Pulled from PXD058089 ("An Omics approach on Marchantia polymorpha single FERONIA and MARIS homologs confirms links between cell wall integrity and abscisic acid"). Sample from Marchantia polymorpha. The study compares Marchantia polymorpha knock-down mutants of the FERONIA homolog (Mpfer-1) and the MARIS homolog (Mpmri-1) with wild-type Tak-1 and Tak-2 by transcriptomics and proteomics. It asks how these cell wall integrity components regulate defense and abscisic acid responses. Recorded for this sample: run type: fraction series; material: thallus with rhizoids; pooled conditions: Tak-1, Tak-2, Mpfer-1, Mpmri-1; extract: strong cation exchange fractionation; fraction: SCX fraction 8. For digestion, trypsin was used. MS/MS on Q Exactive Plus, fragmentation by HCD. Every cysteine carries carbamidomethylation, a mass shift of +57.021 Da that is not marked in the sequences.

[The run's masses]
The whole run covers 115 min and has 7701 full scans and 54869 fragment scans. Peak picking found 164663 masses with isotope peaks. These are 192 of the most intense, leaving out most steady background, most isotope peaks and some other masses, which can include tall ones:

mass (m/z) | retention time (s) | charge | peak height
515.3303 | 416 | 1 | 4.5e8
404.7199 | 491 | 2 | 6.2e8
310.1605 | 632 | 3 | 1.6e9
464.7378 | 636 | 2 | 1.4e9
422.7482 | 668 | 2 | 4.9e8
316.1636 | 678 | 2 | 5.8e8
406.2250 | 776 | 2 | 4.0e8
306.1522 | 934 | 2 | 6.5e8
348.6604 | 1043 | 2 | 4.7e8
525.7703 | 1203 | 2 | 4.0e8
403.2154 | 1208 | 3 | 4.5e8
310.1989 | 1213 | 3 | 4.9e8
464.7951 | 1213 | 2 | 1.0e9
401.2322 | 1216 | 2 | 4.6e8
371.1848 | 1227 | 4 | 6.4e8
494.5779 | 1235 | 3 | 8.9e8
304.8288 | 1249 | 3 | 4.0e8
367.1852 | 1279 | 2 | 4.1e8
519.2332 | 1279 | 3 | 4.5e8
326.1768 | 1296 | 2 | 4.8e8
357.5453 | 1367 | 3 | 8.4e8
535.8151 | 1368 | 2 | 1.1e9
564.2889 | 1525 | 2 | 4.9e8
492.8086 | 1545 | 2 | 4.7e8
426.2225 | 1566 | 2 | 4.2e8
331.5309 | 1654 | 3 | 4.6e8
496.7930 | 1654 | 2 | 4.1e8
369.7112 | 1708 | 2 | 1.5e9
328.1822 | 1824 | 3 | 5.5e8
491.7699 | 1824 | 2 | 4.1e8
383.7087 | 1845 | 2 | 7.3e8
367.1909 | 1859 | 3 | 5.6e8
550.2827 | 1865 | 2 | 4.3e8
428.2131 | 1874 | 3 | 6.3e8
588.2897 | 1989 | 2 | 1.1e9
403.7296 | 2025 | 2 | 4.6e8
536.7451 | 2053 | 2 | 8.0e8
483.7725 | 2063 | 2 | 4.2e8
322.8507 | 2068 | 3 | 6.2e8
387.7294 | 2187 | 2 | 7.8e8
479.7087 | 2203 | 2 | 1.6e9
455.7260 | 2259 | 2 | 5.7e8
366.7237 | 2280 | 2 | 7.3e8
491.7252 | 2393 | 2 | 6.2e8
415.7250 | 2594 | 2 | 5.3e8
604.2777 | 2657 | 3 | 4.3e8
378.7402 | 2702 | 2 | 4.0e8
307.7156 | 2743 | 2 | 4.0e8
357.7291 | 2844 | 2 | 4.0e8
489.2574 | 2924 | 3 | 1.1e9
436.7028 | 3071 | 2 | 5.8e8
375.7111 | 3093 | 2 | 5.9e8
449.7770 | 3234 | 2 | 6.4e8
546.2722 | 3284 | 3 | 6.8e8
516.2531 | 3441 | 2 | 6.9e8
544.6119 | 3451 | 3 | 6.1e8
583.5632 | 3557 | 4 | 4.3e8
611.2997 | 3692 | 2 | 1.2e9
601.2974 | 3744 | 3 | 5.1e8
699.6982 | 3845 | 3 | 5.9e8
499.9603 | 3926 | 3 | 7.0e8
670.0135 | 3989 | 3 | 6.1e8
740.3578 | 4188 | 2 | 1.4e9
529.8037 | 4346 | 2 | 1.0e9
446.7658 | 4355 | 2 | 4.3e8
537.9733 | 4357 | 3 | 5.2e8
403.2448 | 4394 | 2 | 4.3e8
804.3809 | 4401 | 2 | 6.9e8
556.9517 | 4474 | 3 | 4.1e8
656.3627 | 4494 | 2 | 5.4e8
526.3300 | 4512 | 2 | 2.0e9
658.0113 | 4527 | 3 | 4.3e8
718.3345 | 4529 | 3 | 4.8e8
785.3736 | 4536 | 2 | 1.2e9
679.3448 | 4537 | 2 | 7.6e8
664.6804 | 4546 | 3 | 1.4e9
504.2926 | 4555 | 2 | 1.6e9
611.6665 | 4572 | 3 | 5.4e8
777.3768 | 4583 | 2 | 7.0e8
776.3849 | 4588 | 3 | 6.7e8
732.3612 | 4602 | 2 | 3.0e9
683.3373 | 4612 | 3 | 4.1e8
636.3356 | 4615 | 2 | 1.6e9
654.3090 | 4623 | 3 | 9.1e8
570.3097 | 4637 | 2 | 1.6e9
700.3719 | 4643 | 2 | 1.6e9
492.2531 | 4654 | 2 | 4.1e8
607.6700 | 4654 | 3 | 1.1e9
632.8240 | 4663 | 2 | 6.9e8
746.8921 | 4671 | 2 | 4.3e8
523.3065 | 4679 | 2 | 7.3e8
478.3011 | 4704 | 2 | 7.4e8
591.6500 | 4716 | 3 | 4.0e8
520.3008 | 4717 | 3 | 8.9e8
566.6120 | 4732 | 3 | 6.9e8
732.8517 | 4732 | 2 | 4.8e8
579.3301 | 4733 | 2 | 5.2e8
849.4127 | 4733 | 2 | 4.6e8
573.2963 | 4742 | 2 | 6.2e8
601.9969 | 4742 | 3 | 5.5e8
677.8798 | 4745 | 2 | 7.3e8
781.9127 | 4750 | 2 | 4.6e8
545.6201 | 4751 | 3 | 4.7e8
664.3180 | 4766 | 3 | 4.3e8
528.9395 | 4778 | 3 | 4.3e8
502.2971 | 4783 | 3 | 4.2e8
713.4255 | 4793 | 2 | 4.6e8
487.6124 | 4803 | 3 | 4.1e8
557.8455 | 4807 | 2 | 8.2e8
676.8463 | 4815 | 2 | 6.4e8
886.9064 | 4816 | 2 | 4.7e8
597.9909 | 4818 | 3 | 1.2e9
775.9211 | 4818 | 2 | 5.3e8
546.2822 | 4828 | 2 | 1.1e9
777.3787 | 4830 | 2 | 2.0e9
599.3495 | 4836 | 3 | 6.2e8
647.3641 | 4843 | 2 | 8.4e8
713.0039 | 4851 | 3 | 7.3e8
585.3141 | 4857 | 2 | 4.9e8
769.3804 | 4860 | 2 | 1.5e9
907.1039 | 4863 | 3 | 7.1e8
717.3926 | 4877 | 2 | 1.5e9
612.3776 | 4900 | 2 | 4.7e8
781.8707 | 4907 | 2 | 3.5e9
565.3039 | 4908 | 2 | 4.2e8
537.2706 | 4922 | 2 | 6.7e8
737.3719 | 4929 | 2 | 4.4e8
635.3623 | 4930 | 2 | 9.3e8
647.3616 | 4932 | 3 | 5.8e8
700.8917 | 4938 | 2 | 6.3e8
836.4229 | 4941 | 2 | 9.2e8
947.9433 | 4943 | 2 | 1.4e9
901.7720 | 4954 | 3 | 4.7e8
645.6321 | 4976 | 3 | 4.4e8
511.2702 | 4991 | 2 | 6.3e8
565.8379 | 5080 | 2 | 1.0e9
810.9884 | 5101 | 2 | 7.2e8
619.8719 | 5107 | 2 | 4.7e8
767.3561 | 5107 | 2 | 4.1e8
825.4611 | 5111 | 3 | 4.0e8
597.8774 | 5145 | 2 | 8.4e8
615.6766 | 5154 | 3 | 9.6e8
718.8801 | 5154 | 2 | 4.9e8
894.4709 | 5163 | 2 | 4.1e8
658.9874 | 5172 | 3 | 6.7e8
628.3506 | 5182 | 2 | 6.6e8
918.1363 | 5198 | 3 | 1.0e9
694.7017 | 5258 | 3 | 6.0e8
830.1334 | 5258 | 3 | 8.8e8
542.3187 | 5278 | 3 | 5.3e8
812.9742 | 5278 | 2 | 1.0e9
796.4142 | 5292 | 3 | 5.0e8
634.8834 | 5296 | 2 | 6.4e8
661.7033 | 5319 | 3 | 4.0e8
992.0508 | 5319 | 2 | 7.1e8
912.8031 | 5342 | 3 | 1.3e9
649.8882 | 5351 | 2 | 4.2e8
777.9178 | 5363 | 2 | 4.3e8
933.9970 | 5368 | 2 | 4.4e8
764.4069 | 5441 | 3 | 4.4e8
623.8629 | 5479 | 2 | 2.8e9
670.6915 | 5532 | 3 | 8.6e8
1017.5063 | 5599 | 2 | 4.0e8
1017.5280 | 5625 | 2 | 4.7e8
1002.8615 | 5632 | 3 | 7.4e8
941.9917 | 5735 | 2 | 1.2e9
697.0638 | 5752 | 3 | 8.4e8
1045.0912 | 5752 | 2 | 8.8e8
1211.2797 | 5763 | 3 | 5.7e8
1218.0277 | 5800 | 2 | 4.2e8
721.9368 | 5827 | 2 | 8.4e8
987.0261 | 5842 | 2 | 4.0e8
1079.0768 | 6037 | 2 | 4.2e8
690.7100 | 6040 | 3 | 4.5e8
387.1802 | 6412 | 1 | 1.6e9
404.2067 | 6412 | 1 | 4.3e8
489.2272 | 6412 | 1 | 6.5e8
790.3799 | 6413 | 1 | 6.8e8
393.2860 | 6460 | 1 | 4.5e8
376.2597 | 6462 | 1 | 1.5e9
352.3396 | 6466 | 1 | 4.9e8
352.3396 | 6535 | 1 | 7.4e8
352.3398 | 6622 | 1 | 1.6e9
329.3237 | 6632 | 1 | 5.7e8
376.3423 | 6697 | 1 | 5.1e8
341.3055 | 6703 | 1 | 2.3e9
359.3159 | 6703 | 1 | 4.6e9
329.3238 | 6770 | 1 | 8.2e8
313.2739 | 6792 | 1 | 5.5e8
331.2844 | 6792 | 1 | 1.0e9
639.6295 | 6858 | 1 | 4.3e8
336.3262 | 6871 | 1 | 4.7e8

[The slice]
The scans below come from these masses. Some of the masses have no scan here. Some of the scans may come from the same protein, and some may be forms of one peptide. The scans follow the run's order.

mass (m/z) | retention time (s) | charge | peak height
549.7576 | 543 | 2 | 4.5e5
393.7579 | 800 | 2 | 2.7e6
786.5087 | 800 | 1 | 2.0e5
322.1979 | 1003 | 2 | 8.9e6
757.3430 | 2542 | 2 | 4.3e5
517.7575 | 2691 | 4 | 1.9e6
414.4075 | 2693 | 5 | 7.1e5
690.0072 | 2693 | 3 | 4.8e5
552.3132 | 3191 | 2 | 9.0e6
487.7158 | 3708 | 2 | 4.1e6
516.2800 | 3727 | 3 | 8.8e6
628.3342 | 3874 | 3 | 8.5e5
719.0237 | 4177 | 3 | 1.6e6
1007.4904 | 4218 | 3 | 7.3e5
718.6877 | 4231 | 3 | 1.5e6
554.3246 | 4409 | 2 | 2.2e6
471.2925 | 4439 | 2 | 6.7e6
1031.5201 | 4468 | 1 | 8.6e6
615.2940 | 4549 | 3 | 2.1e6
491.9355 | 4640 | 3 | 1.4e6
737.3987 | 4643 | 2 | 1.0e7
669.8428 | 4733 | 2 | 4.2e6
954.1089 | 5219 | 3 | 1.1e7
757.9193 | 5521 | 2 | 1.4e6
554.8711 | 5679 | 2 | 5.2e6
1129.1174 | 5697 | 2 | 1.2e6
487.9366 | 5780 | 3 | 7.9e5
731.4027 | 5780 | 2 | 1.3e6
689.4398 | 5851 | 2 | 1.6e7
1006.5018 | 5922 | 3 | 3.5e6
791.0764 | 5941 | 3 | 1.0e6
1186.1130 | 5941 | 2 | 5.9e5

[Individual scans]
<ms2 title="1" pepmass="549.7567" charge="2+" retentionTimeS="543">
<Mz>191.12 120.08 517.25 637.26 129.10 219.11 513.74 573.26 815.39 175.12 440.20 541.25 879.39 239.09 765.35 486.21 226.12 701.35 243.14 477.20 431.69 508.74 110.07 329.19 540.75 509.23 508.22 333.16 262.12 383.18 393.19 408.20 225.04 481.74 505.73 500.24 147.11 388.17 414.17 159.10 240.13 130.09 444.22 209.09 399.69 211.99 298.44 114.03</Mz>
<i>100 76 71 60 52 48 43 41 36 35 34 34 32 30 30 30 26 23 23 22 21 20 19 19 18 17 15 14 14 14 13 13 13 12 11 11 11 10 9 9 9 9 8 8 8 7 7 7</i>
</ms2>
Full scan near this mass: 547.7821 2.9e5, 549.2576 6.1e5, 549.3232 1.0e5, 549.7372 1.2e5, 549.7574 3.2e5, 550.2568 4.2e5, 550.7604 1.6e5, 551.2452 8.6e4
Matched peaks:
175.12 → y1 +R
393.19 → y3 +M[Oxidation]A
508.22 → y4 +D
637.26 → y5 +E
765.35 → y6 +K
383.18 → y6^2
879.39 → y7 +N
440.20 → y7^2
513.74 → y8^2 +F
219.11 → b2 +AF
333.16 → b3 +N
329.19 → y3-CH4SO
444.22 → y4-CH4SO
701.35 → y6-CH4SO
815.39 → y7-CH4SO
408.20 → y7-CH4SO^2
431.69 → y7-NH3^2
481.74 → y8-CH4SO^2
573.26 → b5-NH3
191.12 → a2
517.25 → parent-CH4SO^2
540.75 → parent-NH3^2
243.14 → int NK
262.12 → int FN
120.08 → immonium F
541.25 → parent-NH3^2 iso1
Candidate: AFNKEDM[Oxidation]AR picked at isotope +1 [very high]
Protein: HECT-type E3 ubiquitin transferase (AXG93_3857s1340, A0A176W5Q2)

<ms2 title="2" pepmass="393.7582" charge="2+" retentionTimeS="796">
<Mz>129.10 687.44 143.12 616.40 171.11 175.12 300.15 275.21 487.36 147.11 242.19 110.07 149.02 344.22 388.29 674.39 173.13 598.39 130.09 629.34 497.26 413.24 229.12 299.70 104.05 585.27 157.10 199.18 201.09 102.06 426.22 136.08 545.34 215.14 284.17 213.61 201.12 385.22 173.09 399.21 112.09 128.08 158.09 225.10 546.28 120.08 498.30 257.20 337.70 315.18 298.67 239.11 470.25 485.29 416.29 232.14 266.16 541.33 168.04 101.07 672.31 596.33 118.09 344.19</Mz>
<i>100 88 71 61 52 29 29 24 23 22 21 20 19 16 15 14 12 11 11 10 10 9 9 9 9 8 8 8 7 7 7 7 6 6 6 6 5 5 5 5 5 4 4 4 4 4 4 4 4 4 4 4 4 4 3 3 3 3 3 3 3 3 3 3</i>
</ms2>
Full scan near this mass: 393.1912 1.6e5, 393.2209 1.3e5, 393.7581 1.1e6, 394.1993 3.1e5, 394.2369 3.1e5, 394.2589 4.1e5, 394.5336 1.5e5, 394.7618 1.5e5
Matched peaks:
147.11 → y1 +K
275.21 → y2 +K
388.29 → y3 +L
487.36 → y4 +V
616.40 → y5 +E
687.44 → y6 +A
344.22 → y6^2
171.11 → b2 +VA
300.15 → b3 +E
129.10 → y1-H2O
130.09 → y1-NH3
257.20 → y2-H2O
598.39 → y5-H2O
299.70 → y5-H2O^2
143.12 → a2
173.09 → int AE-CO
201.09 → int AE
201.12 → int EV-CO
229.12 → int EV
242.19 → int LK
413.24 → int AEVL
102.06 → immonium E
Candidate: VAEVLKK [very high]
Protein: HECT-type E3 ubiquitin transferase (AXG93_3857s1340, A0A176W5Q2)

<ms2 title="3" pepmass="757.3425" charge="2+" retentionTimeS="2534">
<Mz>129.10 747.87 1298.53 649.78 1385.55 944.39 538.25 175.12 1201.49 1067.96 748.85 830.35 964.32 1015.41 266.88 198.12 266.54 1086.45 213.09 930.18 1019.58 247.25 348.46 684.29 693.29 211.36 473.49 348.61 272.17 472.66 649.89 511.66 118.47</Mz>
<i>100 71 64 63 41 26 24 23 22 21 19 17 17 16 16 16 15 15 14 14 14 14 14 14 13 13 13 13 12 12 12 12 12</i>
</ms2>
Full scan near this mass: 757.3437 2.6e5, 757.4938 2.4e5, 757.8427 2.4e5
Matched peaks:
175.12 → y1 +R
538.25 → y4 +MMT
830.35 → y6 +YE
944.39 → y7 +N
1086.45 → y9 +AA
1201.49 → y10 +D
1298.53 → y11 +P
649.78 → y11^2
693.29 → y12^2 +S
684.29 → y12-H2O^2
198.12 → b2-H2O
Candidate: KSPDAANYEMMTR [very high]
Protein: HECT-type E3 ubiquitin transferase (AXG93_3857s1340, A0A176W5Q2)

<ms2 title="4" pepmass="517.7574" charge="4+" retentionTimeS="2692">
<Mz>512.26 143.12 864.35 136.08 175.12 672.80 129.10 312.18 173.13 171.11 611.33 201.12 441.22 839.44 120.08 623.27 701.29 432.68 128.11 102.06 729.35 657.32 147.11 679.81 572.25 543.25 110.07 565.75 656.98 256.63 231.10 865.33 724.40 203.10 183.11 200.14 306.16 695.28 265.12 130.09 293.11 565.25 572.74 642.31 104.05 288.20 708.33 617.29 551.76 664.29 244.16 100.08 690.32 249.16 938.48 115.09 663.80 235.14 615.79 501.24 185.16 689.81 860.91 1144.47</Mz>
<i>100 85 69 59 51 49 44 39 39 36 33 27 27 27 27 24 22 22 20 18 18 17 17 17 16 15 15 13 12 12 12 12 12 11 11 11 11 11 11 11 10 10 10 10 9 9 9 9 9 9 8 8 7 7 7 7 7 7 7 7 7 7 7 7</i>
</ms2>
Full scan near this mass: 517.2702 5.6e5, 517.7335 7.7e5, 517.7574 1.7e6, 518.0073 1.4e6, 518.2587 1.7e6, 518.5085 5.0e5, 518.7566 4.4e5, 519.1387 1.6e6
Matched peaks:
175.12 → y1 +R
312.18 → y2 +H
441.22 → y3 +E
512.26 → y4 +A
256.63 → y4^2
611.33 → y5 +V
306.16 → y5^2
724.40 → y6 +L
839.44 → y7 +D
656.98 → y16^3
201.12 → b2 +VT
565.75 → b9^2
672.80 → b11^2 +VD
729.35 → b12^2 +L
860.91 → y14-H2O^2
183.11 → b2-H2O
663.80 → b11-H2O^2
664.29 → b11-NH3^2
173.13 → a2
143.12 → int VA-CO
171.11 → int VA
203.10 → int TE-CO
231.10 → int TE
265.12 → int EY-CO
293.11 → int EY
102.06 → immonium E
110.07 → immonium H
136.08 → immonium Y
Candidate: VTEENKHEYVDLVAEHR [very high]
Protein: HECT-type E3 ubiquitin transferase (AXG93_3857s1340, A0A176W5Q2)

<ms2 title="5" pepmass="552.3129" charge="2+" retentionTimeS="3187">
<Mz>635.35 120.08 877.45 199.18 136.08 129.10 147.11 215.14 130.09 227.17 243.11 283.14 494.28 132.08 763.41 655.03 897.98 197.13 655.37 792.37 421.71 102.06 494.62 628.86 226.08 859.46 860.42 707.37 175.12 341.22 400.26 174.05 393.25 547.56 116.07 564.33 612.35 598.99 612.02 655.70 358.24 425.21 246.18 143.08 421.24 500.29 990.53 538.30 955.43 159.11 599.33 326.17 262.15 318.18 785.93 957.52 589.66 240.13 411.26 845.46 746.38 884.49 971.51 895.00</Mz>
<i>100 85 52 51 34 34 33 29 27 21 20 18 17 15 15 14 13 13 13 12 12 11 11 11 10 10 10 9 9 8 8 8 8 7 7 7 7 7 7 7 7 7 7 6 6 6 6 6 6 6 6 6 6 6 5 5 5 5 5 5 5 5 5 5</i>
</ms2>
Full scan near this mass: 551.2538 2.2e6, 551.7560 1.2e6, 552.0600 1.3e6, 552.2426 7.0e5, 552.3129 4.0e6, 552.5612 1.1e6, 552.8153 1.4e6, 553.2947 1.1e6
Matched peaks:
175.12 → y1 +R
262.15 → y2 +S
425.21 → y3 +Y
538.30 → y4 +L
635.35 → y5 +P
318.18 → y5^2
763.41 → y6 +Q
877.45 → y7 +N
990.53 → y8 +L
227.17 → b2 +LL
341.22 → b3 +N
746.38 → y6-NH3
860.42 → y7-NH3
199.18 → a2
136.08 → immonium Y
Candidate: LLNQPLYSR [very high]
Protein: HECT-type E3 ubiquitin transferase (AXG93_3857s1340, A0A176W5Q2)

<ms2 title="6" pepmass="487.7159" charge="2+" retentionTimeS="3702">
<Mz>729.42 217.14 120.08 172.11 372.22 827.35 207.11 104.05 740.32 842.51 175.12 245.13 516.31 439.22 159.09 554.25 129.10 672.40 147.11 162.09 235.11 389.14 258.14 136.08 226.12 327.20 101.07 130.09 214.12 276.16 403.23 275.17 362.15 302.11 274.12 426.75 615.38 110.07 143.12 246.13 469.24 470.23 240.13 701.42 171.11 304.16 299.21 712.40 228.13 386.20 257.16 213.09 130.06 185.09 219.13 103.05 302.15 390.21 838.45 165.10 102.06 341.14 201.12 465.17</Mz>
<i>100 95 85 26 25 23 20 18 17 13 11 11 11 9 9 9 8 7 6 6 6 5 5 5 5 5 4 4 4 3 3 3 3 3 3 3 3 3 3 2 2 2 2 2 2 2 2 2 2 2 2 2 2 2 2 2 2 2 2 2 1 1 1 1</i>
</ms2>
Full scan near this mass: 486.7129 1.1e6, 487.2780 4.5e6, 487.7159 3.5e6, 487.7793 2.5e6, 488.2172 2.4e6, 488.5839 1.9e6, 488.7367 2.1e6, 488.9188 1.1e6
Matched peaks:
147.11 → y1 +K
276.16 → y2 +E
439.22 → y3 +Y
554.25 → y4 +D
740.32 → y5 +W
827.35 → y6 +S
235.11 → b2 +FS
129.10 → y1-H2O
130.09 → y1-NH3
258.14 → y2-H2O
362.15 → y5-NH3^2
207.11 → a2
389.14 → int SWD
465.17 → int WDY
102.06 → immonium E
120.08 → immonium F
136.08 → immonium Y
159.09 → immonium W
Candidate: FSWDYEK [very high]
Protein: HECT-type E3 ubiquitin transferase (AXG93_3857s1340, A0A176W5Q2)
Another precursor seems to contribute: MIGGVLVER/2 at m/z 487.28, with y1 175.12, b2 245.13, b3 302.15, y2 304.16, y3 403.23, y4 516.31, y5 615.38, y6 672.40, y7 729.42, y8 842.51

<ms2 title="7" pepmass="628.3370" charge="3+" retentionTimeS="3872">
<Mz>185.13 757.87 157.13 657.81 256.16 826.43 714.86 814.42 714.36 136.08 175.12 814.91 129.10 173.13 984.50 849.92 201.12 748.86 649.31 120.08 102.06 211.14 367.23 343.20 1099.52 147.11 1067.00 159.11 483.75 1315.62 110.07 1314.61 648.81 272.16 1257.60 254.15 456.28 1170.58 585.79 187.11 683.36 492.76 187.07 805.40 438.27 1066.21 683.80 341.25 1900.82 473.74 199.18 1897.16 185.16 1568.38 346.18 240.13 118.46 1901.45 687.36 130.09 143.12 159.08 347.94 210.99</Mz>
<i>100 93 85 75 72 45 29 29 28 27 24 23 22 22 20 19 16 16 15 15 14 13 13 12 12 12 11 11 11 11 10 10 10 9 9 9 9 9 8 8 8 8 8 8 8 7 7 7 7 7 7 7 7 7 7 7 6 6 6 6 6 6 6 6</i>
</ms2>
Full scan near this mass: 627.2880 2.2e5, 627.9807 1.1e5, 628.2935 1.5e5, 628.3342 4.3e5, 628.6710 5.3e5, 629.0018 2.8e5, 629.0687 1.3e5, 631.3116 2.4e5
Matched peaks:
175.12 → y1 +R
343.20 → y3 +AP
826.43 → y7
984.50 → y9 +GT
492.76 → y9^2
1099.52 → y10 +D
1170.58 → y11 +A
585.79 → y11^2
1257.60 → y12 +S
1314.61 → y13 +G
657.81 → y13^2
714.36 → y14^2 +L
757.87 → y15^2 +S
814.42 → y16^2 +L
849.92 → y17^2 +A
185.13 → b2 +AL
256.16 → b3 +A
456.28 → b5 +LS
483.75 → y9-H2O^2
648.81 → y13-H2O^2
649.31 → y13-NH3^2
748.86 → y15-H2O^2
805.40 → y16-H2O^2
438.27 → b5-H2O
157.13 → a2
159.08 → int SA
173.13 → int LS-CO
187.07 → int AD
201.12 → int LS
102.06 → immonium E
1315.62 → y13 iso1
Candidate: ALALSLGSADGTPKEEAPR [very high]
Protein: HECT-type E3 ubiquitin transferase (AXG93_3857s1340, A0A176W5Q2)

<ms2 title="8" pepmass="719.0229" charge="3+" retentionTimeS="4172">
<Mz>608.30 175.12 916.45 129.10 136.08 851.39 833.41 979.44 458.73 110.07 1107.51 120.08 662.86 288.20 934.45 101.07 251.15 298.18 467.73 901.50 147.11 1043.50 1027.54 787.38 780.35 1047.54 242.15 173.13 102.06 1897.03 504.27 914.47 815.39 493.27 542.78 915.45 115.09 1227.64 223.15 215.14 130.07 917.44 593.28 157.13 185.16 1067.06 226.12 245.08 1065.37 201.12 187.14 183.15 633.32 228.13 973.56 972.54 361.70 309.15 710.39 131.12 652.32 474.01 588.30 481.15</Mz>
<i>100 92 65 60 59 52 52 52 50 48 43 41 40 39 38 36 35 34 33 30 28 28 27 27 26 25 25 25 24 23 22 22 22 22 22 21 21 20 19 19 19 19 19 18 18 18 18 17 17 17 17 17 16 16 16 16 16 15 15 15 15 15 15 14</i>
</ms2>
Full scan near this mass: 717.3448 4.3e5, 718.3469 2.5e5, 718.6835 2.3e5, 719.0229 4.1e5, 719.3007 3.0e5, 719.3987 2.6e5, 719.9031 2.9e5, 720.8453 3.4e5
Matched peaks:
175.12 → y1 +R
288.20 → y2 +I
504.27 → y4 +SE
633.32 → y5 +E
780.35 → y6 +M[Oxidation]
851.39 → y7 +A
979.44 → y8 +Q
1107.51 → y9 +Q
251.15 → b2 +HL
493.27 → b4 +LE
608.30 → b5 +D
833.41 → b7 +PQ
934.45 → b8 +T
467.73 → b8^2
1047.54 → b9 +L
588.30 → b10^2 +Q
915.45 → y8-CH4SO
1043.50 → y9-CH4SO
652.32 → y11-H2O^2
815.39 → b7-H2O
916.45 → b8-H2O
917.44 → b8-NH3
458.73 → b8-H2O^2
223.15 → a2
187.14 → int TL-CO
215.14 → int TL
226.12 → int PQ
242.15 → int LQ
245.08 → int ED
101.07 → immonium Q
102.06 → immonium E
110.07 → immonium H
Candidate: HLLEDPQTLQQAM[Oxidation]ESEIR picked at isotope +1 [very high]
Protein: HECT-type E3 ubiquitin transferase (AXG93_3857s1340, A0A176W5Q2)

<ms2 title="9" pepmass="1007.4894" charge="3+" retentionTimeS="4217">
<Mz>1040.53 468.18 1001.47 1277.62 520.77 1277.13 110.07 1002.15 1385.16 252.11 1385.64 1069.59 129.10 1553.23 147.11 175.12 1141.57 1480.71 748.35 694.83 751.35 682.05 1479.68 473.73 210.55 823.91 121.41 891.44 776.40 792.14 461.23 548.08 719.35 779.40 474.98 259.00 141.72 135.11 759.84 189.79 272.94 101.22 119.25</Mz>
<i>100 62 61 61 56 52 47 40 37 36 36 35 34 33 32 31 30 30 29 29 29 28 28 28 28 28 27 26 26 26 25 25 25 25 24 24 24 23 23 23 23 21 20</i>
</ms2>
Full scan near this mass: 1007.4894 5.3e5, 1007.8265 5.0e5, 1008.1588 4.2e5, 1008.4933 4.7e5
Matched peaks:
175.12 → y1 +R
1040.53 → y9
520.77 → y9^2
1141.57 → y10 +T
779.40 → y14^2
1277.13 → y24^2
1385.16 → y26^2 +TD
252.11 → b2 +HN
468.18 → b4 +TD
891.44 → b8
694.83 → b13-H2O^2
1001.47 → parent-H2O^3
110.07 → immonium H
Candidate: HNTDPVQVDLESAGSLSETPQAPENTKR [low]
Protein: HECT-type E3 ubiquitin transferase (AXG93_3857s1340, A0A176W5Q2), if the peptide is right

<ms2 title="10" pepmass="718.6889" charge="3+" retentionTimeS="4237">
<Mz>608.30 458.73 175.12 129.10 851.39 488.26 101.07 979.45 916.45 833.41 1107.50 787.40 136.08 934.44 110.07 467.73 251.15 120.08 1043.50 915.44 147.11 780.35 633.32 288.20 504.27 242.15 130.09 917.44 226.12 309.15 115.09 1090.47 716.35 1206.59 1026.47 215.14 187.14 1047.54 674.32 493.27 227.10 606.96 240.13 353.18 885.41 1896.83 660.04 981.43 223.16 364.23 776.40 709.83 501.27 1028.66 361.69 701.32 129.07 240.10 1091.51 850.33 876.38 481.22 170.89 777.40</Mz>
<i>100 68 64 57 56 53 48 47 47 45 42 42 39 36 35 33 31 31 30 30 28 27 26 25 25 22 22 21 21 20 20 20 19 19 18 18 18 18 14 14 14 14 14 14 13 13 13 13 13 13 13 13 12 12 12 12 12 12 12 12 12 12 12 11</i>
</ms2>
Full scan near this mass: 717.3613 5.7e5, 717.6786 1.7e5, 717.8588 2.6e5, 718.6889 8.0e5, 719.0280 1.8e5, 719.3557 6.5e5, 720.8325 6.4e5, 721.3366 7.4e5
Matched peaks:
175.12 → y1 +R
288.20 → y2 +I
504.27 → y4 +SE
633.32 → y5 +E
780.35 → y6 +M[Oxidation]
851.39 → y7 +A
979.45 → y8 +Q
1107.50 → y9 +Q
251.15 → b2 +HL
364.23 → b3 +L
493.27 → b4 +E
608.30 → b5 +D
353.18 → b6^2 +P
833.41 → b7 +Q
467.73 → b8^2 +T
1047.54 → b9 +L
915.44 → y8-CH4SO
481.22 → y8-H2O^2
1043.50 → y9-CH4SO
1090.47 → y9-NH3
716.35 → y12-H2O^2
916.45 → b8-H2O
917.44 → b8-NH3
458.73 → b8-H2O^2
223.16 → a2
187.14 → int TL-CO
215.14 → int TL
226.12 → int PQ
242.15 → int LQ
101.07 → immonium Q
110.07 → immonium H
Candidate: HLLEDPQTLQQAM[Oxidation]ESEIR [very high]
Protein: HECT-type E3 ubiquitin transferase (AXG93_3857s1340, A0A176W5Q2)

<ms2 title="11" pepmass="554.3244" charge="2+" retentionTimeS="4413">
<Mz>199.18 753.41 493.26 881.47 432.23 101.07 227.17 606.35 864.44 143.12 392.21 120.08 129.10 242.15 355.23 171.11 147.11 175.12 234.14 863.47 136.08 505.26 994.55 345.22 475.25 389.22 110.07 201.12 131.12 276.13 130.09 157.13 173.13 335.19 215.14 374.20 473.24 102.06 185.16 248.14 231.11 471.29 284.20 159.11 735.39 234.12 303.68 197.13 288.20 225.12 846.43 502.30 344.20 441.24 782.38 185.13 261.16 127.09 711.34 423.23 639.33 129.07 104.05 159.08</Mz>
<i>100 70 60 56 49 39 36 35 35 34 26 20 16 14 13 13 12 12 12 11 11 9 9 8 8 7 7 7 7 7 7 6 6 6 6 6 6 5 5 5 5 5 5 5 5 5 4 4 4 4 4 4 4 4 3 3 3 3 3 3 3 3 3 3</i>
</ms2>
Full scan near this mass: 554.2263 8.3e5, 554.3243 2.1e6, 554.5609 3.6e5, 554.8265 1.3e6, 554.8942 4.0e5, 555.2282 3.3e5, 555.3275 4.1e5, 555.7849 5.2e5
Matched peaks:
147.11 → y1 +K
234.14 → y2 +S
335.19 → y3 +T
392.21 → y4 +G
493.26 → y5 +T
606.35 → y6 +I
303.68 → y6^2
753.41 → y7 +F
881.47 → y8 +Q
441.24 → y8^2
994.55 → y9 +L
227.17 → b2 +LL
355.23 → b3 +Q
502.30 → b4 +F
129.10 → y1-H2O
130.09 → y1-NH3
374.20 → y4-H2O
475.25 → y5-H2O
863.47 → y8-H2O
864.44 → y8-NH3
432.23 → y8-H2O^2
199.18 → a2
159.08 → int TG
197.13 → int IT-H2O
215.14 → int IT
242.15 → int LQ
248.14 → int QF-CO
261.16 → int FI
276.13 → int QF
389.22 → int LQF
101.07 → immonium Q
120.08 → immonium F
Candidate: LLQFITGTSK [very high]
Protein: HECT-type E3 ubiquitin transferase (AXG93_3857s1340, A0A176W5Q2)

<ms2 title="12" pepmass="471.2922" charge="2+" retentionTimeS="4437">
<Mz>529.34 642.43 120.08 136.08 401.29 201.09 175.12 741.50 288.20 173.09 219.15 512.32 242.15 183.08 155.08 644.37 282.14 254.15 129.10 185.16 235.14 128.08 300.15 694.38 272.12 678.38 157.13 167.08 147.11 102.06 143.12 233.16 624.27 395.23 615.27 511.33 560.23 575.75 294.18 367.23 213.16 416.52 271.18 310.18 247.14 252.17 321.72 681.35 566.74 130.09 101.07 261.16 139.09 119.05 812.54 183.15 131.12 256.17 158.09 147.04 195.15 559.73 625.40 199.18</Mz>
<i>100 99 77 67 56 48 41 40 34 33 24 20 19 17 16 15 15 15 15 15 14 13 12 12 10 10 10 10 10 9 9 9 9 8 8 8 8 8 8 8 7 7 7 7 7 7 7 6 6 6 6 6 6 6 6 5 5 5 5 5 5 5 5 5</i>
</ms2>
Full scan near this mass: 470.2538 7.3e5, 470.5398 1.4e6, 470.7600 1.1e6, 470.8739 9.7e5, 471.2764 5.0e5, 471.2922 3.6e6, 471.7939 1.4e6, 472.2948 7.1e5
Matched peaks:
175.12 → y1 +R
288.20 → y2 +L
401.29 → y3 +I
529.34 → y4 +Q
642.43 → y5 +L
321.72 → y5^2
741.50 → y6 +V
812.54 → y7 +A
201.09 → b2 +EA
300.15 → b3 +V
158.09 → y1-NH3
271.18 → y2-NH3
511.33 → y4-H2O
512.32 → y4-NH3
625.40 → y5-NH3
183.08 → b2-H2O
282.14 → b3-H2O
395.23 → b4-H2O
102.06 → a1
173.09 → a2
185.16 → int VL-CO
213.16 → int VL
242.15 → int LQ
101.07 → immonium Q
Candidate: EAVLQILR [very high]
Protein: HECT-type E3 ubiquitin transferase (AXG93_3857s1340, A0A176W5Q2)

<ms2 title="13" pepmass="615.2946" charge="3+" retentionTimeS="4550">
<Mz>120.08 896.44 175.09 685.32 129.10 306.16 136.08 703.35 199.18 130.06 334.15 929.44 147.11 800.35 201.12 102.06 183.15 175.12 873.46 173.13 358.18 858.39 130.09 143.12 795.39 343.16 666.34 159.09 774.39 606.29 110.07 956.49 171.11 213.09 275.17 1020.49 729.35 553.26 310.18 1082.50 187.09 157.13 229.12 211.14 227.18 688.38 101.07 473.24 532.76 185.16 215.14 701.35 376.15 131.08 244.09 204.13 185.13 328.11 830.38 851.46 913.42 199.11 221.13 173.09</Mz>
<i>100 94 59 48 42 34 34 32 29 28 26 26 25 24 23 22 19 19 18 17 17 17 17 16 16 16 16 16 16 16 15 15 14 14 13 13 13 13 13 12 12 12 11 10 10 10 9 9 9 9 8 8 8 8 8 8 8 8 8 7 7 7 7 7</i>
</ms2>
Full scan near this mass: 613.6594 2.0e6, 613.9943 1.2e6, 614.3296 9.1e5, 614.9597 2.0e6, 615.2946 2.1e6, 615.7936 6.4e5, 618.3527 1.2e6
Matched peaks:
147.11 → y1 +K
310.18 → y2 +Y
473.24 → y3 +Y
685.32 → y5 +PD
343.16 → y5^2
800.35 → y6 +D
913.42 → y7 +I
201.12 → b2 +VT
729.35 → b6
858.39 → b7 +E
929.44 → b8 +A
129.10 → y1-H2O
130.09 → y1-NH3
334.15 → y5-H2O^2
173.13 → a2
328.11 → int DPD
376.15 → int PDY
102.06 → immonium E
110.07 → immonium H
136.08 → immonium Y
Candidate: VTYHDIEAIDPDYYK picked at isotope +2 [very high]
Protein: HECT-type E3 ubiquitin transferase (AXG93_3857s1340, A0A176W5Q2)

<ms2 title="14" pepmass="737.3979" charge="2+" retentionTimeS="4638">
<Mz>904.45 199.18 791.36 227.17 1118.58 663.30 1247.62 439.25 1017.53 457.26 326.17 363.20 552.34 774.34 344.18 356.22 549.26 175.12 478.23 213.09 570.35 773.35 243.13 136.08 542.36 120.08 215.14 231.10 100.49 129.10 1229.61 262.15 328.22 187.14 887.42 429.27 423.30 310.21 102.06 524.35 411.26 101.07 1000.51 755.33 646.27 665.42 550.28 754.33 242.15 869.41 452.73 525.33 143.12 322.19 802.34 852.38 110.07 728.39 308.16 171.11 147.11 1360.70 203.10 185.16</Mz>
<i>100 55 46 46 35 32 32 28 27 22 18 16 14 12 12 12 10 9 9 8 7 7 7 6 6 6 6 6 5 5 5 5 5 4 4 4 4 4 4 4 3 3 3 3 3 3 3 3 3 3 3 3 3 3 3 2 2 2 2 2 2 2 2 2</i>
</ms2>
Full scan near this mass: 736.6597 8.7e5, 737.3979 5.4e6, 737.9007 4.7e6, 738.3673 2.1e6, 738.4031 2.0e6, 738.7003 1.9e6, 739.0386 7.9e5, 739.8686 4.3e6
Matched peaks:
175.12 → y1 +R
262.15 → y2 +S
363.20 → y3 +T
478.23 → y4 +D
549.26 → y5 +A
663.30 → y6 +N
791.36 → y7 +Q
904.45 → y8 +L
452.73 → y8^2
1017.53 → y9 +I
1118.58 → y10 +T
1247.62 → y11 +E
1360.70 → y12 +L
227.17 → b2 +LL
356.22 → b3 +E
457.26 → b4 +T
570.35 → b5 +I
646.27 → y6-NH3
773.35 → y7-H2O
774.34 → y7-NH3
887.42 → y8-NH3
1000.51 → y9-NH3
1229.61 → y11-H2O
439.25 → b4-H2O
552.34 → b5-H2O
665.42 → b6-H2O
199.18 → a2
328.22 → a3
429.27 → a4
542.36 → a5
728.39 → parent-H2O^2
187.14 → int TI-CO
203.10 → int ET-CO
213.09 → int ET-H2O
215.14 → int TI
231.10 → int ET
242.15 → int LQ
243.13 → int LE
326.17 → int LET-H2O
344.18 → int LET
101.07 → immonium Q
102.06 → immonium E
Candidate: LLETILQNADTSR [very high]
Protein: HECT-type E3 ubiquitin transferase (AXG93_3857s1340, A0A176W5Q2)

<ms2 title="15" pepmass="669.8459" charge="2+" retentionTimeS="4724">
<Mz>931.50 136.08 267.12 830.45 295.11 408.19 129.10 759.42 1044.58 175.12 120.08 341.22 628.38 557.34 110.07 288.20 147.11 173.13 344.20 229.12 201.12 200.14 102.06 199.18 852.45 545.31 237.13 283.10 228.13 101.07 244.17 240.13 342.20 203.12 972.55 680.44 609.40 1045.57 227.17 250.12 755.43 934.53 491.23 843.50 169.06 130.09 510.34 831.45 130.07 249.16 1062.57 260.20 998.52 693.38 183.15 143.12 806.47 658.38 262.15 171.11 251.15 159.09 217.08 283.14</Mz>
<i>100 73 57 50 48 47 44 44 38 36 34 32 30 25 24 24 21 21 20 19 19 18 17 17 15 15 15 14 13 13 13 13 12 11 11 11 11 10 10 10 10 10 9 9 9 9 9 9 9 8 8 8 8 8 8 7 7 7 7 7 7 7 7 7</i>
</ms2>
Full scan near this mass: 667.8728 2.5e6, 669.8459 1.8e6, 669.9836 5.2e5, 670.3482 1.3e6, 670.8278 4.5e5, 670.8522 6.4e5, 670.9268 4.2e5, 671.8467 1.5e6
Matched peaks:
175.12 → y1 +R
262.15 → y2 +S
557.34 → y5 +PVV
628.38 → y6 +A
759.42 → y7 +M
830.45 → y8 +A
931.50 → y9 +T
1044.58 → y10 +L
295.11 → b2 +M[Oxidation]F
408.19 → b3 +L
344.20 → b3-CH4SO
491.23 → b4-H2O
267.12 → a2
120.08 → immonium F
Candidate: M[Oxidation]FLTAMAPVVSR [high]
Protein: HECT-type E3 ubiquitin transferase (AXG93_3857s1340, A0A176W5Q2)

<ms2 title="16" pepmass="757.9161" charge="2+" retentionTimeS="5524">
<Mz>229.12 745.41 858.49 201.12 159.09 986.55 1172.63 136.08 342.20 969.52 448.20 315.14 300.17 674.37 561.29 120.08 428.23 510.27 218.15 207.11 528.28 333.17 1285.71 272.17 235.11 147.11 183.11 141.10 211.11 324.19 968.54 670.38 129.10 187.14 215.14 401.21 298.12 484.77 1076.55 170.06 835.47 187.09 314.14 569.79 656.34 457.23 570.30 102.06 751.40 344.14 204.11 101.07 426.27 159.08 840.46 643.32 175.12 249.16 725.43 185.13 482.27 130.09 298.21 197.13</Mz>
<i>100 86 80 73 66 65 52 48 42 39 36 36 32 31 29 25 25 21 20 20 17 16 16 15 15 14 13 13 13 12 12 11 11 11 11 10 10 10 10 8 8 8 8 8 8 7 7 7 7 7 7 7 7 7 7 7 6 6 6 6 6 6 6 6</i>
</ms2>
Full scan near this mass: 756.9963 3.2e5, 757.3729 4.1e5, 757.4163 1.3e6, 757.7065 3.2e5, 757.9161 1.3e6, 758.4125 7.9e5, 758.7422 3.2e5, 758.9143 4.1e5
Matched peaks:
147.11 → y1 +K
218.15 → y2 +A
333.17 → y3 +D
448.20 → y4 +D
561.29 → y5 +I
674.37 → y6 +L
745.41 → y7 +A
858.49 → y8 +I
986.55 → y9 +Q
1172.63 → y10 +W
1285.71 → y11 +L
229.12 → b2 +EV
342.20 → b3 +L
528.28 → b4 +W
656.34 → b5 +Q
840.46 → b7 +IA
129.10 → y1-H2O
130.09 → y1-NH3
968.54 → y9-H2O
969.52 → y9-NH3
484.77 → y9-H2O^2
211.11 → b2-H2O
324.19 → b3-H2O
510.27 → b4-H2O
751.40 → b6-H2O
102.06 → a1
201.12 → a2
185.13 → int IA
272.17 → int LW-CO
298.21 → int IAL
300.17 → int LW
315.14 → int WQ
344.14 → int IDD
426.27 → int QIAL
428.23 → int LWQ
457.23 → int LIDD
101.07 → immonium Q
159.09 → immonium W
Candidate: EVLWQIALIDDAK picked at isotope +1 [very high]
Protein: HECT-type E3 ubiquitin transferase (AXG93_3857s1340, A0A176W5Q2)

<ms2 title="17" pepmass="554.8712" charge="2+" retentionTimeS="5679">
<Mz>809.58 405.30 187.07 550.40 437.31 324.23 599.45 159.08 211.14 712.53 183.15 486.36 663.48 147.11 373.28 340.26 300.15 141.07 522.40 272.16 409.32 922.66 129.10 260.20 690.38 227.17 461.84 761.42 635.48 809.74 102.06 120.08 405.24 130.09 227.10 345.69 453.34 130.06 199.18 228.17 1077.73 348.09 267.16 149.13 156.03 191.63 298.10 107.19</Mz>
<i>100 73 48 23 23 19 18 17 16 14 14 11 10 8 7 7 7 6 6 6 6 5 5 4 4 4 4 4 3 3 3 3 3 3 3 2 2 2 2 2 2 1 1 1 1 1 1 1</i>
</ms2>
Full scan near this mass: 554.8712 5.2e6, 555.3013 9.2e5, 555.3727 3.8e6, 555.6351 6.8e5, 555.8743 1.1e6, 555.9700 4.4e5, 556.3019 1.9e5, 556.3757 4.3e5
Matched peaks:
147.11 → y1 +K
260.20 → y2 +L
373.28 → y3 +L
486.36 → y4 +L
599.45 → y5 +I
712.53 → y6 +L
809.58 → y7 +P
405.30 → y7^2
922.66 → y8 +I
461.84 → y8^2
187.07 → b2 +GE
300.15 → b3 +I
129.10 → y1-H2O
130.09 → y1-NH3
159.08 → a2
272.16 → a3
183.15 → int IP-CO
199.18 → int LI-CO
211.14 → int IP
227.17 → int LI
324.23 → int IPL
340.26 → int LIL
437.31 → int IPLI
453.34 → int LILL
550.40 → int PLILL
663.48 → int PLILLL
102.06 → immonium E
Candidate: GEIPLILLLK [very high]
Protein: HECT-type E3 ubiquitin transferase (AXG93_3857s1340, A0A176W5Q2)

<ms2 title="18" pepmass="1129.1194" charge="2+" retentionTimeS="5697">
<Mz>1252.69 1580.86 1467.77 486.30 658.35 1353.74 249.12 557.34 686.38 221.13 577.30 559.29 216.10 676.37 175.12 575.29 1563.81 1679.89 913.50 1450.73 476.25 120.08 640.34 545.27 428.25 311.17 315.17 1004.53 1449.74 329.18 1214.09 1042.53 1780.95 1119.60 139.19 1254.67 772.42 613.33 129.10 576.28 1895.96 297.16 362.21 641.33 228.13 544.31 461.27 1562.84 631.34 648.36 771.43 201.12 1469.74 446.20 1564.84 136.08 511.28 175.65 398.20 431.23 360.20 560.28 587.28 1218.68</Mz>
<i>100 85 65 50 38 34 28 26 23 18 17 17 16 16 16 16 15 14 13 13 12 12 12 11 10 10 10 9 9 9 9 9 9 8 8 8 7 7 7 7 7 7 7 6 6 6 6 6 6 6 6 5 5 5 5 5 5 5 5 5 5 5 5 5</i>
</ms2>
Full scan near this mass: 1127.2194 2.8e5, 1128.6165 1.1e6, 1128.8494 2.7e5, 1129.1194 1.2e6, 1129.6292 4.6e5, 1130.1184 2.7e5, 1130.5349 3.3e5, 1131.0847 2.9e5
Matched peaks:
175.12 → y1 +R
486.30 → y4 +PLT
557.34 → y5 +A
686.38 → y6 +E
913.50 → y8 +NI
1042.53 → y9 +E
1252.69 → y11 +PL
1353.74 → y12 +T
1467.77 → y13 +N
1580.86 → y14 +I
1780.95 → y16 +TV
249.12 → b2 +TF
362.21 → b3 +I
476.25 → b4 +N
577.30 → b5 +T
676.37 → b6 +V
1004.53 → b9 +INT
1449.74 → y13-H2O
1450.73 → y13-NH3
1562.84 → y14-H2O
1563.81 → y14-NH3
559.29 → b5-H2O
560.28 → b5-NH3
658.35 → b6-H2O
771.43 → b7-H2O
772.42 → b7-NH3
221.13 → a2
648.36 → a6
1119.60 → parent-H2O^2
201.12 → int TV
216.10 → int NT
228.13 → int IN
297.16 → int NTV-H2O
311.17 → int INT-H2O
315.17 → int NTV
329.18 → int INT
428.25 → int INTV
120.08 → immonium F
Candidate: TFINTVINTPLENIEAPLTR picked at isotope +1 [very high]
Protein: HECT-type E3 ubiquitin transferase (AXG93_3857s1340, A0A176W5Q2)

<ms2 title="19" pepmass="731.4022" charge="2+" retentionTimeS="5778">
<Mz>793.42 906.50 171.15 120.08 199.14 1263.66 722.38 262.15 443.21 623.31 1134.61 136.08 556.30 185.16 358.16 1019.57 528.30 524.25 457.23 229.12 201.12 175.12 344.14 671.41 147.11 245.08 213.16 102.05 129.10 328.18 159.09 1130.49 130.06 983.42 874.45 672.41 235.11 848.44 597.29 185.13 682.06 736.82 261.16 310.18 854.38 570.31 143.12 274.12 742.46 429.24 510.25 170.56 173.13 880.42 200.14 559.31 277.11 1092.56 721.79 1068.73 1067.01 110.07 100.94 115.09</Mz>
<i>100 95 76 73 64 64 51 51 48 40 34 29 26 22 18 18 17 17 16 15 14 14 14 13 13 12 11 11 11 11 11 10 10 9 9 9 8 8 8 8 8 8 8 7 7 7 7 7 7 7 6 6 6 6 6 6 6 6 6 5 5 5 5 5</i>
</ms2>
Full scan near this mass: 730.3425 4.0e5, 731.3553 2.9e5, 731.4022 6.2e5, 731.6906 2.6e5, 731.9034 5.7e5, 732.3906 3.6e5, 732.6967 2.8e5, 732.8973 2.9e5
Matched peaks:
175.12 → y1 +R
262.15 → y2 +S
524.25 → y4 +FD
623.31 → y5 +V
722.38 → y6 +V
793.42 → y7 +A
906.50 → y8 +I
1134.61 → y10 +DI
1263.66 → y11 +E
199.14 → b2 +VV
328.18 → b3 +E
443.21 → b4 +D
556.30 → b5 +I
310.18 → b3-H2O
171.15 → a2
528.30 → a5
185.13 → int IA
201.12 → int VE-CO
229.12 → int VE
245.08 → int ED
344.14 → int VED
358.16 → int EDI
457.23 → int VEDI
102.05 → immonium E
120.08 → immonium F
Candidate: VVEDIIAVVFDSR [very high]
Protein: HECT-type E3 ubiquitin transferase (AXG93_3857s1340, A0A176W5Q2)

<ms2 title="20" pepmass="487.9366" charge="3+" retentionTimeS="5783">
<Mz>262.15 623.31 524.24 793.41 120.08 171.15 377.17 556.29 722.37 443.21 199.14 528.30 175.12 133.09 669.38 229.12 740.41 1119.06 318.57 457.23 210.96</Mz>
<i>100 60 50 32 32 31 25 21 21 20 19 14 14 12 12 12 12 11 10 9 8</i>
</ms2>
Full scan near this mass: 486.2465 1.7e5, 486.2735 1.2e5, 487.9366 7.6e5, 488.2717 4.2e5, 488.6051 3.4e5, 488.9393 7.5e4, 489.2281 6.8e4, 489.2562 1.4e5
The same neutral mass as scan 19, in a different charge state and at about the same time. Shared peaks include that scan's b4, b5, y1, y2, y4, y5, y6 and y7.
Matched peaks:
175.12 → y1 +R
262.15 → y2 +S
377.17 → y3 +D
524.24 → y4 +F
623.31 → y5 +V
722.37 → y6 +V
793.41 → y7 +A
199.14 → b2 +VV
443.21 → b4 +ED
556.29 → b5 +I
669.38 → b6 +I
740.41 → b7 +A
171.15 → a2
528.30 → a5
229.12 → int VE
457.23 → int VEDI
120.08 → immonium F
Candidate: VVEDIIAVVFDSR [very high]
Protein: HECT-type E3 ubiquitin transferase (AXG93_3857s1340, A0A176W5Q2)

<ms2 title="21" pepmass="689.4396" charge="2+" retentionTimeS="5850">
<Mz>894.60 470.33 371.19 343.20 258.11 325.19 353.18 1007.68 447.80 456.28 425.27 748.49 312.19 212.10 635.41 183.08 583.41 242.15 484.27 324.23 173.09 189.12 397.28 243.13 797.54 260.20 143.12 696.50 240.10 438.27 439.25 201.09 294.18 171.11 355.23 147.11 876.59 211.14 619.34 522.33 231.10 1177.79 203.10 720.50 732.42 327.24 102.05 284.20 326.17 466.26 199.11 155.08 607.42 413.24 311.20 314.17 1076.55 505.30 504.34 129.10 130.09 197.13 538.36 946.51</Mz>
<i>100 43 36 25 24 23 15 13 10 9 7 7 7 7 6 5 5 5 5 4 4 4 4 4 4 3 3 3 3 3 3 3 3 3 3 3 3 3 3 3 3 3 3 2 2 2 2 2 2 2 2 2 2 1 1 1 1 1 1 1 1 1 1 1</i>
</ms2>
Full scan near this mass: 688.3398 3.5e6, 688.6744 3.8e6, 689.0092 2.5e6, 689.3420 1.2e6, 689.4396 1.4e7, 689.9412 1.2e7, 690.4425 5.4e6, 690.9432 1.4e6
Matched peaks:
147.11 → y1 +K
260.20 → y2 +L
470.33 → y4 +PL
583.41 → y5 +L
696.50 → y6 +L
797.54 → y7 +T
894.60 → y8 +P
447.80 → y8^2
1007.68 → y9 +I
504.34 → y9^2
1177.79 → y11 +GL
201.09 → b2 +EA
258.11 → b3 +G
371.19 → b4 +L
484.27 → b5 +I
129.10 → y1-H2O
130.09 → y1-NH3
876.59 → y8-H2O
183.08 → b2-H2O
240.10 → b3-H2O
353.18 → b4-H2O
466.26 → b5-H2O
102.05 → a1
173.09 → a2
343.20 → a4
456.28 → a5
143.12 → int GL-CO
171.11 → int GL
199.11 → int PT
211.14 → int IP
242.15 → int AGL
284.20 → int GLI
294.18 → int IPT-H2O
312.19 → int IPT
324.23 → int LIP
355.23 → int AGLI
425.27 → int LIPT
522.33 → int PTLLP
635.41 → int PTLLPL
Candidate: EAGLIPTLLPLLK [very high]
Protein: HECT-type E3 ubiquitin transferase (AXG93_3857s1340, A0A176W5Q2)

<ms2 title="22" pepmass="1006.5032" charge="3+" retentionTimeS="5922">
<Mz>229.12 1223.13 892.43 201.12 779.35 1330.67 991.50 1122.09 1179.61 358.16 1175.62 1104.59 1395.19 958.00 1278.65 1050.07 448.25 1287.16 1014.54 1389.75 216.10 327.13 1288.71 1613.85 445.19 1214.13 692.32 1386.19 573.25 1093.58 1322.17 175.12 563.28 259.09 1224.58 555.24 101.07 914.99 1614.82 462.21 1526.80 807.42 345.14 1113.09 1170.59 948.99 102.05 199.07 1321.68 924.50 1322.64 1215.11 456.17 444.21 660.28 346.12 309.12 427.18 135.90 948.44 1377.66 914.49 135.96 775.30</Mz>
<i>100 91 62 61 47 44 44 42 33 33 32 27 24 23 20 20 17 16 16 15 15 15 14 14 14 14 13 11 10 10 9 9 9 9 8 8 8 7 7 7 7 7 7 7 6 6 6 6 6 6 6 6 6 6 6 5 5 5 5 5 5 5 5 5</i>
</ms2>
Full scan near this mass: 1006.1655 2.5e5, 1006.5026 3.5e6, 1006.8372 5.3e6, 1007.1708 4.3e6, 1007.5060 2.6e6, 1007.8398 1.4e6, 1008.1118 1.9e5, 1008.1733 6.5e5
Matched peaks:
175.12 → y1 +R
448.25 → y4 +TTA
563.28 → y5 +D
692.32 → y6 +E
779.35 → y7 +S
892.43 → y8 +L
991.50 → y9 +V
1104.59 → y10 +L
1175.62 → y11 +A
1288.71 → y12 +L
1389.75 → y13 +T
1526.80 → y14 +H
1613.85 → y15 +S
807.42 → y15^2
914.49 → y17^2 +TI
958.00 → y18^2 +S
1014.54 → y19^2 +L
1050.07 → y20^2 +A
1093.58 → y21^2 +S
1122.09 → y22^2 +G
1179.61 → y23^2 +D
1223.13 → y24^2 +S
1287.16 → y25^2 +Q
1330.67 → y26^2 +S
1395.19 → y27^2 +E
229.12 → b2 +VE
358.16 → b3 +E
445.19 → b4 +S
573.25 → b5 +Q
660.28 → b6 +S
775.30 → b7 +D
1113.09 → y22-H2O^2
1170.59 → y23-H2O^2
1214.13 → y24-H2O^2
1278.65 → y25-NH3^2
1322.17 → y26-NH3^2
1386.19 → y27-H2O^2
427.18 → b4-H2O
555.24 → b5-H2O
948.44 → b19-H2O^2
1377.66 → b27-H2O^2
201.12 → a2
216.10 → int SQ
259.09 → int EE
327.13 → int ESQ-H2O
345.14 → int ESQ
346.12 → int EES
101.07 → immonium Q
102.05 → immonium E
914.99 → y17^2 iso1
Candidate: VEESQSDGSALSTISHTLALVLSEDTTAR [very high]
Protein: HECT-type E3 ubiquitin transferase (AXG93_3857s1340, A0A176W5Q2)

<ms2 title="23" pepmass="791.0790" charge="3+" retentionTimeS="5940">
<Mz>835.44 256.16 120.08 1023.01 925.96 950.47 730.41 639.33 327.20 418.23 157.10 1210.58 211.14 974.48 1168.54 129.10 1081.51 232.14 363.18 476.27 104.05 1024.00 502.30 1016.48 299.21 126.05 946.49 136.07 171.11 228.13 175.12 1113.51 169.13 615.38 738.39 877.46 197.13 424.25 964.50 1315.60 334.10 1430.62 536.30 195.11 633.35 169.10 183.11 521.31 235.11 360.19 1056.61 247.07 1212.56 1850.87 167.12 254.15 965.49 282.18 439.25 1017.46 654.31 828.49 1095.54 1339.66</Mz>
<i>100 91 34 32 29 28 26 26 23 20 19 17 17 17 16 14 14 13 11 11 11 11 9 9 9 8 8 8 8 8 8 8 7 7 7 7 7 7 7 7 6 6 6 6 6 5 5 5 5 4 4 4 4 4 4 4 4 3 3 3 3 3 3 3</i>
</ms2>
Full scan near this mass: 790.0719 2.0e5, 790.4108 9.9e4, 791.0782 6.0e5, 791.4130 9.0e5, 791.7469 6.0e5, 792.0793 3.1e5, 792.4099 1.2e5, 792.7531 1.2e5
Matched peaks:
175.12 → y1 +R
232.14 → y2 +G
363.18 → y3 +M
476.27 → y4 +L
639.33 → y5 +Y
738.39 → y6 +V
835.44 → y7 +P
418.23 → y7^2
950.47 → y8 +D
1081.51 → y9 +M
1168.54 → y10 +S
1315.60 → y11 +F
1430.62 → y12 +D
925.96 → y16^2
974.48 → y17^2 +P
1023.01 → y18^2 +P
157.10 → b2 +GV
256.16 → b3 +V
327.20 → b4 +A
424.25 → b5 +P
521.31 → b6 +P
828.49 → b9 +PPL
1056.61 → b11 +LD
965.49 → y17-H2O^2
129.10 → a2
299.21 → a4
167.12 → int PP-CO
169.10 → int AP
169.13 → int PV-CO
171.11 → int VA
195.11 → int PP
197.13 → int PV
211.14 → int PL
235.11 → int FS
247.07 → int MD
334.10 → int SMD
360.19 → int PVY
439.25 → int PLLD
502.30 → int PPPPL
536.30 → int PPLLD
615.38 → int PPPPLL
633.35 → int PPPLLD
104.05 → immonium M
120.08 → immonium F
136.07 → immonium Y
Candidate: GVVAPPPPLLDFSMDPVYLMGR [very high]
Protein: HECT-type E3 ubiquitin transferase (AXG93_3857s1340, A0A176W5Q2)

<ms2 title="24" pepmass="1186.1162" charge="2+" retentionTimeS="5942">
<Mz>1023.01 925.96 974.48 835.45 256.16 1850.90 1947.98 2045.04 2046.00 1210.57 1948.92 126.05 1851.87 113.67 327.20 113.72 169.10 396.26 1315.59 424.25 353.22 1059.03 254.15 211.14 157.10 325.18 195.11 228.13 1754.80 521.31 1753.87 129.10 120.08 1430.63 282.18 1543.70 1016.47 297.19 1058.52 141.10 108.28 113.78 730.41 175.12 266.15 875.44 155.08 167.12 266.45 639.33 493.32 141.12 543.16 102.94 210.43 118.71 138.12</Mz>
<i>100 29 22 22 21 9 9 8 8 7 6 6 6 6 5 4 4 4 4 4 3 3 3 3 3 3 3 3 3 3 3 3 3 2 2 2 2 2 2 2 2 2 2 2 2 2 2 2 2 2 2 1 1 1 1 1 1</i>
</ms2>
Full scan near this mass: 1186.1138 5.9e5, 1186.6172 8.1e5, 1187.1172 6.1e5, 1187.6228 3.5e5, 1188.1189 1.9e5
Same neutral mass as scan 23, at another charge and at about the same time. Shared peaks include that scan's y1, y5, y7, y11, y12, y16^2, y17^2 and y18^2.
Matched peaks:
175.12 → y1 +R
639.33 → y5
835.45 → y7 +PV
1315.59 → y11
1430.63 → y12 +D
1543.70 → y13 +L
1753.87 → y15 +PL
1850.90 → y16 +P
925.96 → y16^2
1947.98 → y17 +P
974.48 → y17^2
2045.04 → y18 +P
1023.01 → y18^2
1058.52 → y19^2 +A
157.10 → b2 +GV
256.16 → b3 +V
327.20 → b4 +A
424.25 → b5 +P
521.31 → b6 +P
129.10 → a2
396.26 → a5
141.10 → int AP-CO
167.12 → int PP-CO
169.10 → int AP
195.11 → int PP
211.14 → int PL
266.15 → int APP
120.08 → immonium F
1059.03 → y19^2 iso1
Candidate: GVVAPPPPLLDFSMDPVYLMGR [very high]
Protein: HECT-type E3 ubiquitin transferase (AXG93_3857s1340, A0A176W5Q2)

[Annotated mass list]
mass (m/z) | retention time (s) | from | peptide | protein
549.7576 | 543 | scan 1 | AFNKEDM[Oxidation]AR picked at isotope +1 | HECT-type E3 ubiquitin transferase (A0A176W5Q2)
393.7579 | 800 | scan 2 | VAEVLKK | HECT-type E3 ubiquitin transferase (A0A176W5Q2)
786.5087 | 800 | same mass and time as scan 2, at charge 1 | VAEVLKK | HECT-type E3 ubiquitin transferase (A0A176W5Q2)
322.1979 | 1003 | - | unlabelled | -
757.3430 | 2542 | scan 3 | KSPDAANYEMMTR | HECT-type E3 ubiquitin transferase (A0A176W5Q2)
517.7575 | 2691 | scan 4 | VTEENKHEYVDLVAEHR | HECT-type E3 ubiquitin transferase (A0A176W5Q2)
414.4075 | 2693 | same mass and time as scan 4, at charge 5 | VTEENKHEYVDLVAEHR | HECT-type E3 ubiquitin transferase (A0A176W5Q2)
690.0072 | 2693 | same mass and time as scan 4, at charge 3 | VTEENKHEYVDLVAEHR | HECT-type E3 ubiquitin transferase (A0A176W5Q2)
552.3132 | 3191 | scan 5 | LLNQPLYSR | HECT-type E3 ubiquitin transferase (A0A176W5Q2)
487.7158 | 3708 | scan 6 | FSWDYEK | HECT-type E3 ubiquitin transferase (A0A176W5Q2)
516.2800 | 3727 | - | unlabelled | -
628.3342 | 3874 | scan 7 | ALALSLGSADGTPKEEAPR | HECT-type E3 ubiquitin transferase (A0A176W5Q2)
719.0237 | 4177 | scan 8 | HLLEDPQTLQQAM[Oxidation]ESEIR picked at isotope +1 | HECT-type E3 ubiquitin transferase (A0A176W5Q2)
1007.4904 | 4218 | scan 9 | HNTDPVQVDLESAGSLSETPQAPENTKR (uncertain) | HECT-type E3 ubiquitin transferase (A0A176W5Q2), if the peptide is right
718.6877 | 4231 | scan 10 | HLLEDPQTLQQAM[Oxidation]ESEIR | HECT-type E3 ubiquitin transferase (A0A176W5Q2)
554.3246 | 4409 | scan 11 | LLQFITGTSK | HECT-type E3 ubiquitin transferase (A0A176W5Q2)
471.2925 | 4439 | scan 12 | EAVLQILR | HECT-type E3 ubiquitin transferase (A0A176W5Q2)
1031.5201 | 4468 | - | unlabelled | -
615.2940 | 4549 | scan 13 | VTYHDIEAIDPDYYK picked at isotope +2 | HECT-type E3 ubiquitin transferase (A0A176W5Q2)
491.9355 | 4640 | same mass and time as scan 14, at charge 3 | LLETILQNADTSR | HECT-type E3 ubiquitin transferase (A0A176W5Q2)
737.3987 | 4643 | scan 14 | LLETILQNADTSR | HECT-type E3 ubiquitin transferase (A0A176W5Q2)
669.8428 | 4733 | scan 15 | M[Oxidation]FLTAMAPVVSR | HECT-type E3 ubiquitin transferase (A0A176W5Q2)
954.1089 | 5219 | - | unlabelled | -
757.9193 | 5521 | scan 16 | EVLWQIALIDDAK picked at isotope +1 | HECT-type E3 ubiquitin transferase (A0A176W5Q2)
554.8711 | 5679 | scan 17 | GEIPLILLLK | HECT-type E3 ubiquitin transferase (A0A176W5Q2)
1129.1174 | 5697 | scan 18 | TFINTVINTPLENIEAPLTR picked at isotope +1 | HECT-type E3 ubiquitin transferase (A0A176W5Q2)
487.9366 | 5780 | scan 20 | VVEDIIAVVFDSR | HECT-type E3 ubiquitin transferase (A0A176W5Q2)
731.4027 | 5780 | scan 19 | VVEDIIAVVFDSR | HECT-type E3 ubiquitin transferase (A0A176W5Q2)
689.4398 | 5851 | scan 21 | EAGLIPTLLPLLK | HECT-type E3 ubiquitin transferase (A0A176W5Q2)
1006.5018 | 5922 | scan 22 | VEESQSDGSALSTISHTLALVLSEDTTAR | HECT-type E3 ubiquitin transferase (A0A176W5Q2)
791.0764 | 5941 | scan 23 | GVVAPPPPLLDFSMDPVYLMGR | HECT-type E3 ubiquitin transferase (A0A176W5Q2)
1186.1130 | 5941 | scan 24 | GVVAPPPPLLDFSMDPVYLMGR | HECT-type E3 ubiquitin transferase (A0A176W5Q2)

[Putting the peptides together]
- Scans 1, 2, 3, 4, 5, 6, 7, 8, 10, 11, 12, 13, 14, 15, 16, 17, 18, 19, 20, 21, 22, 23 and 24: 20 peptides of HECT-type E3 ubiquitin transferase (AXG93_3857s1340, A0A176W5Q2). These scans cover residues 50-76, 119-126, 436-448, 797-809, 940-952, 1075-1087, 1161-1173, 1405-1423, 1493-1521, 1709-1726, 1744-1755, 2505-2526, 3173-3191, 3335-3341, 3741-3755, 3804-3820 and 3893-3911 of its 3980 residues. Scan 9 may belong here too.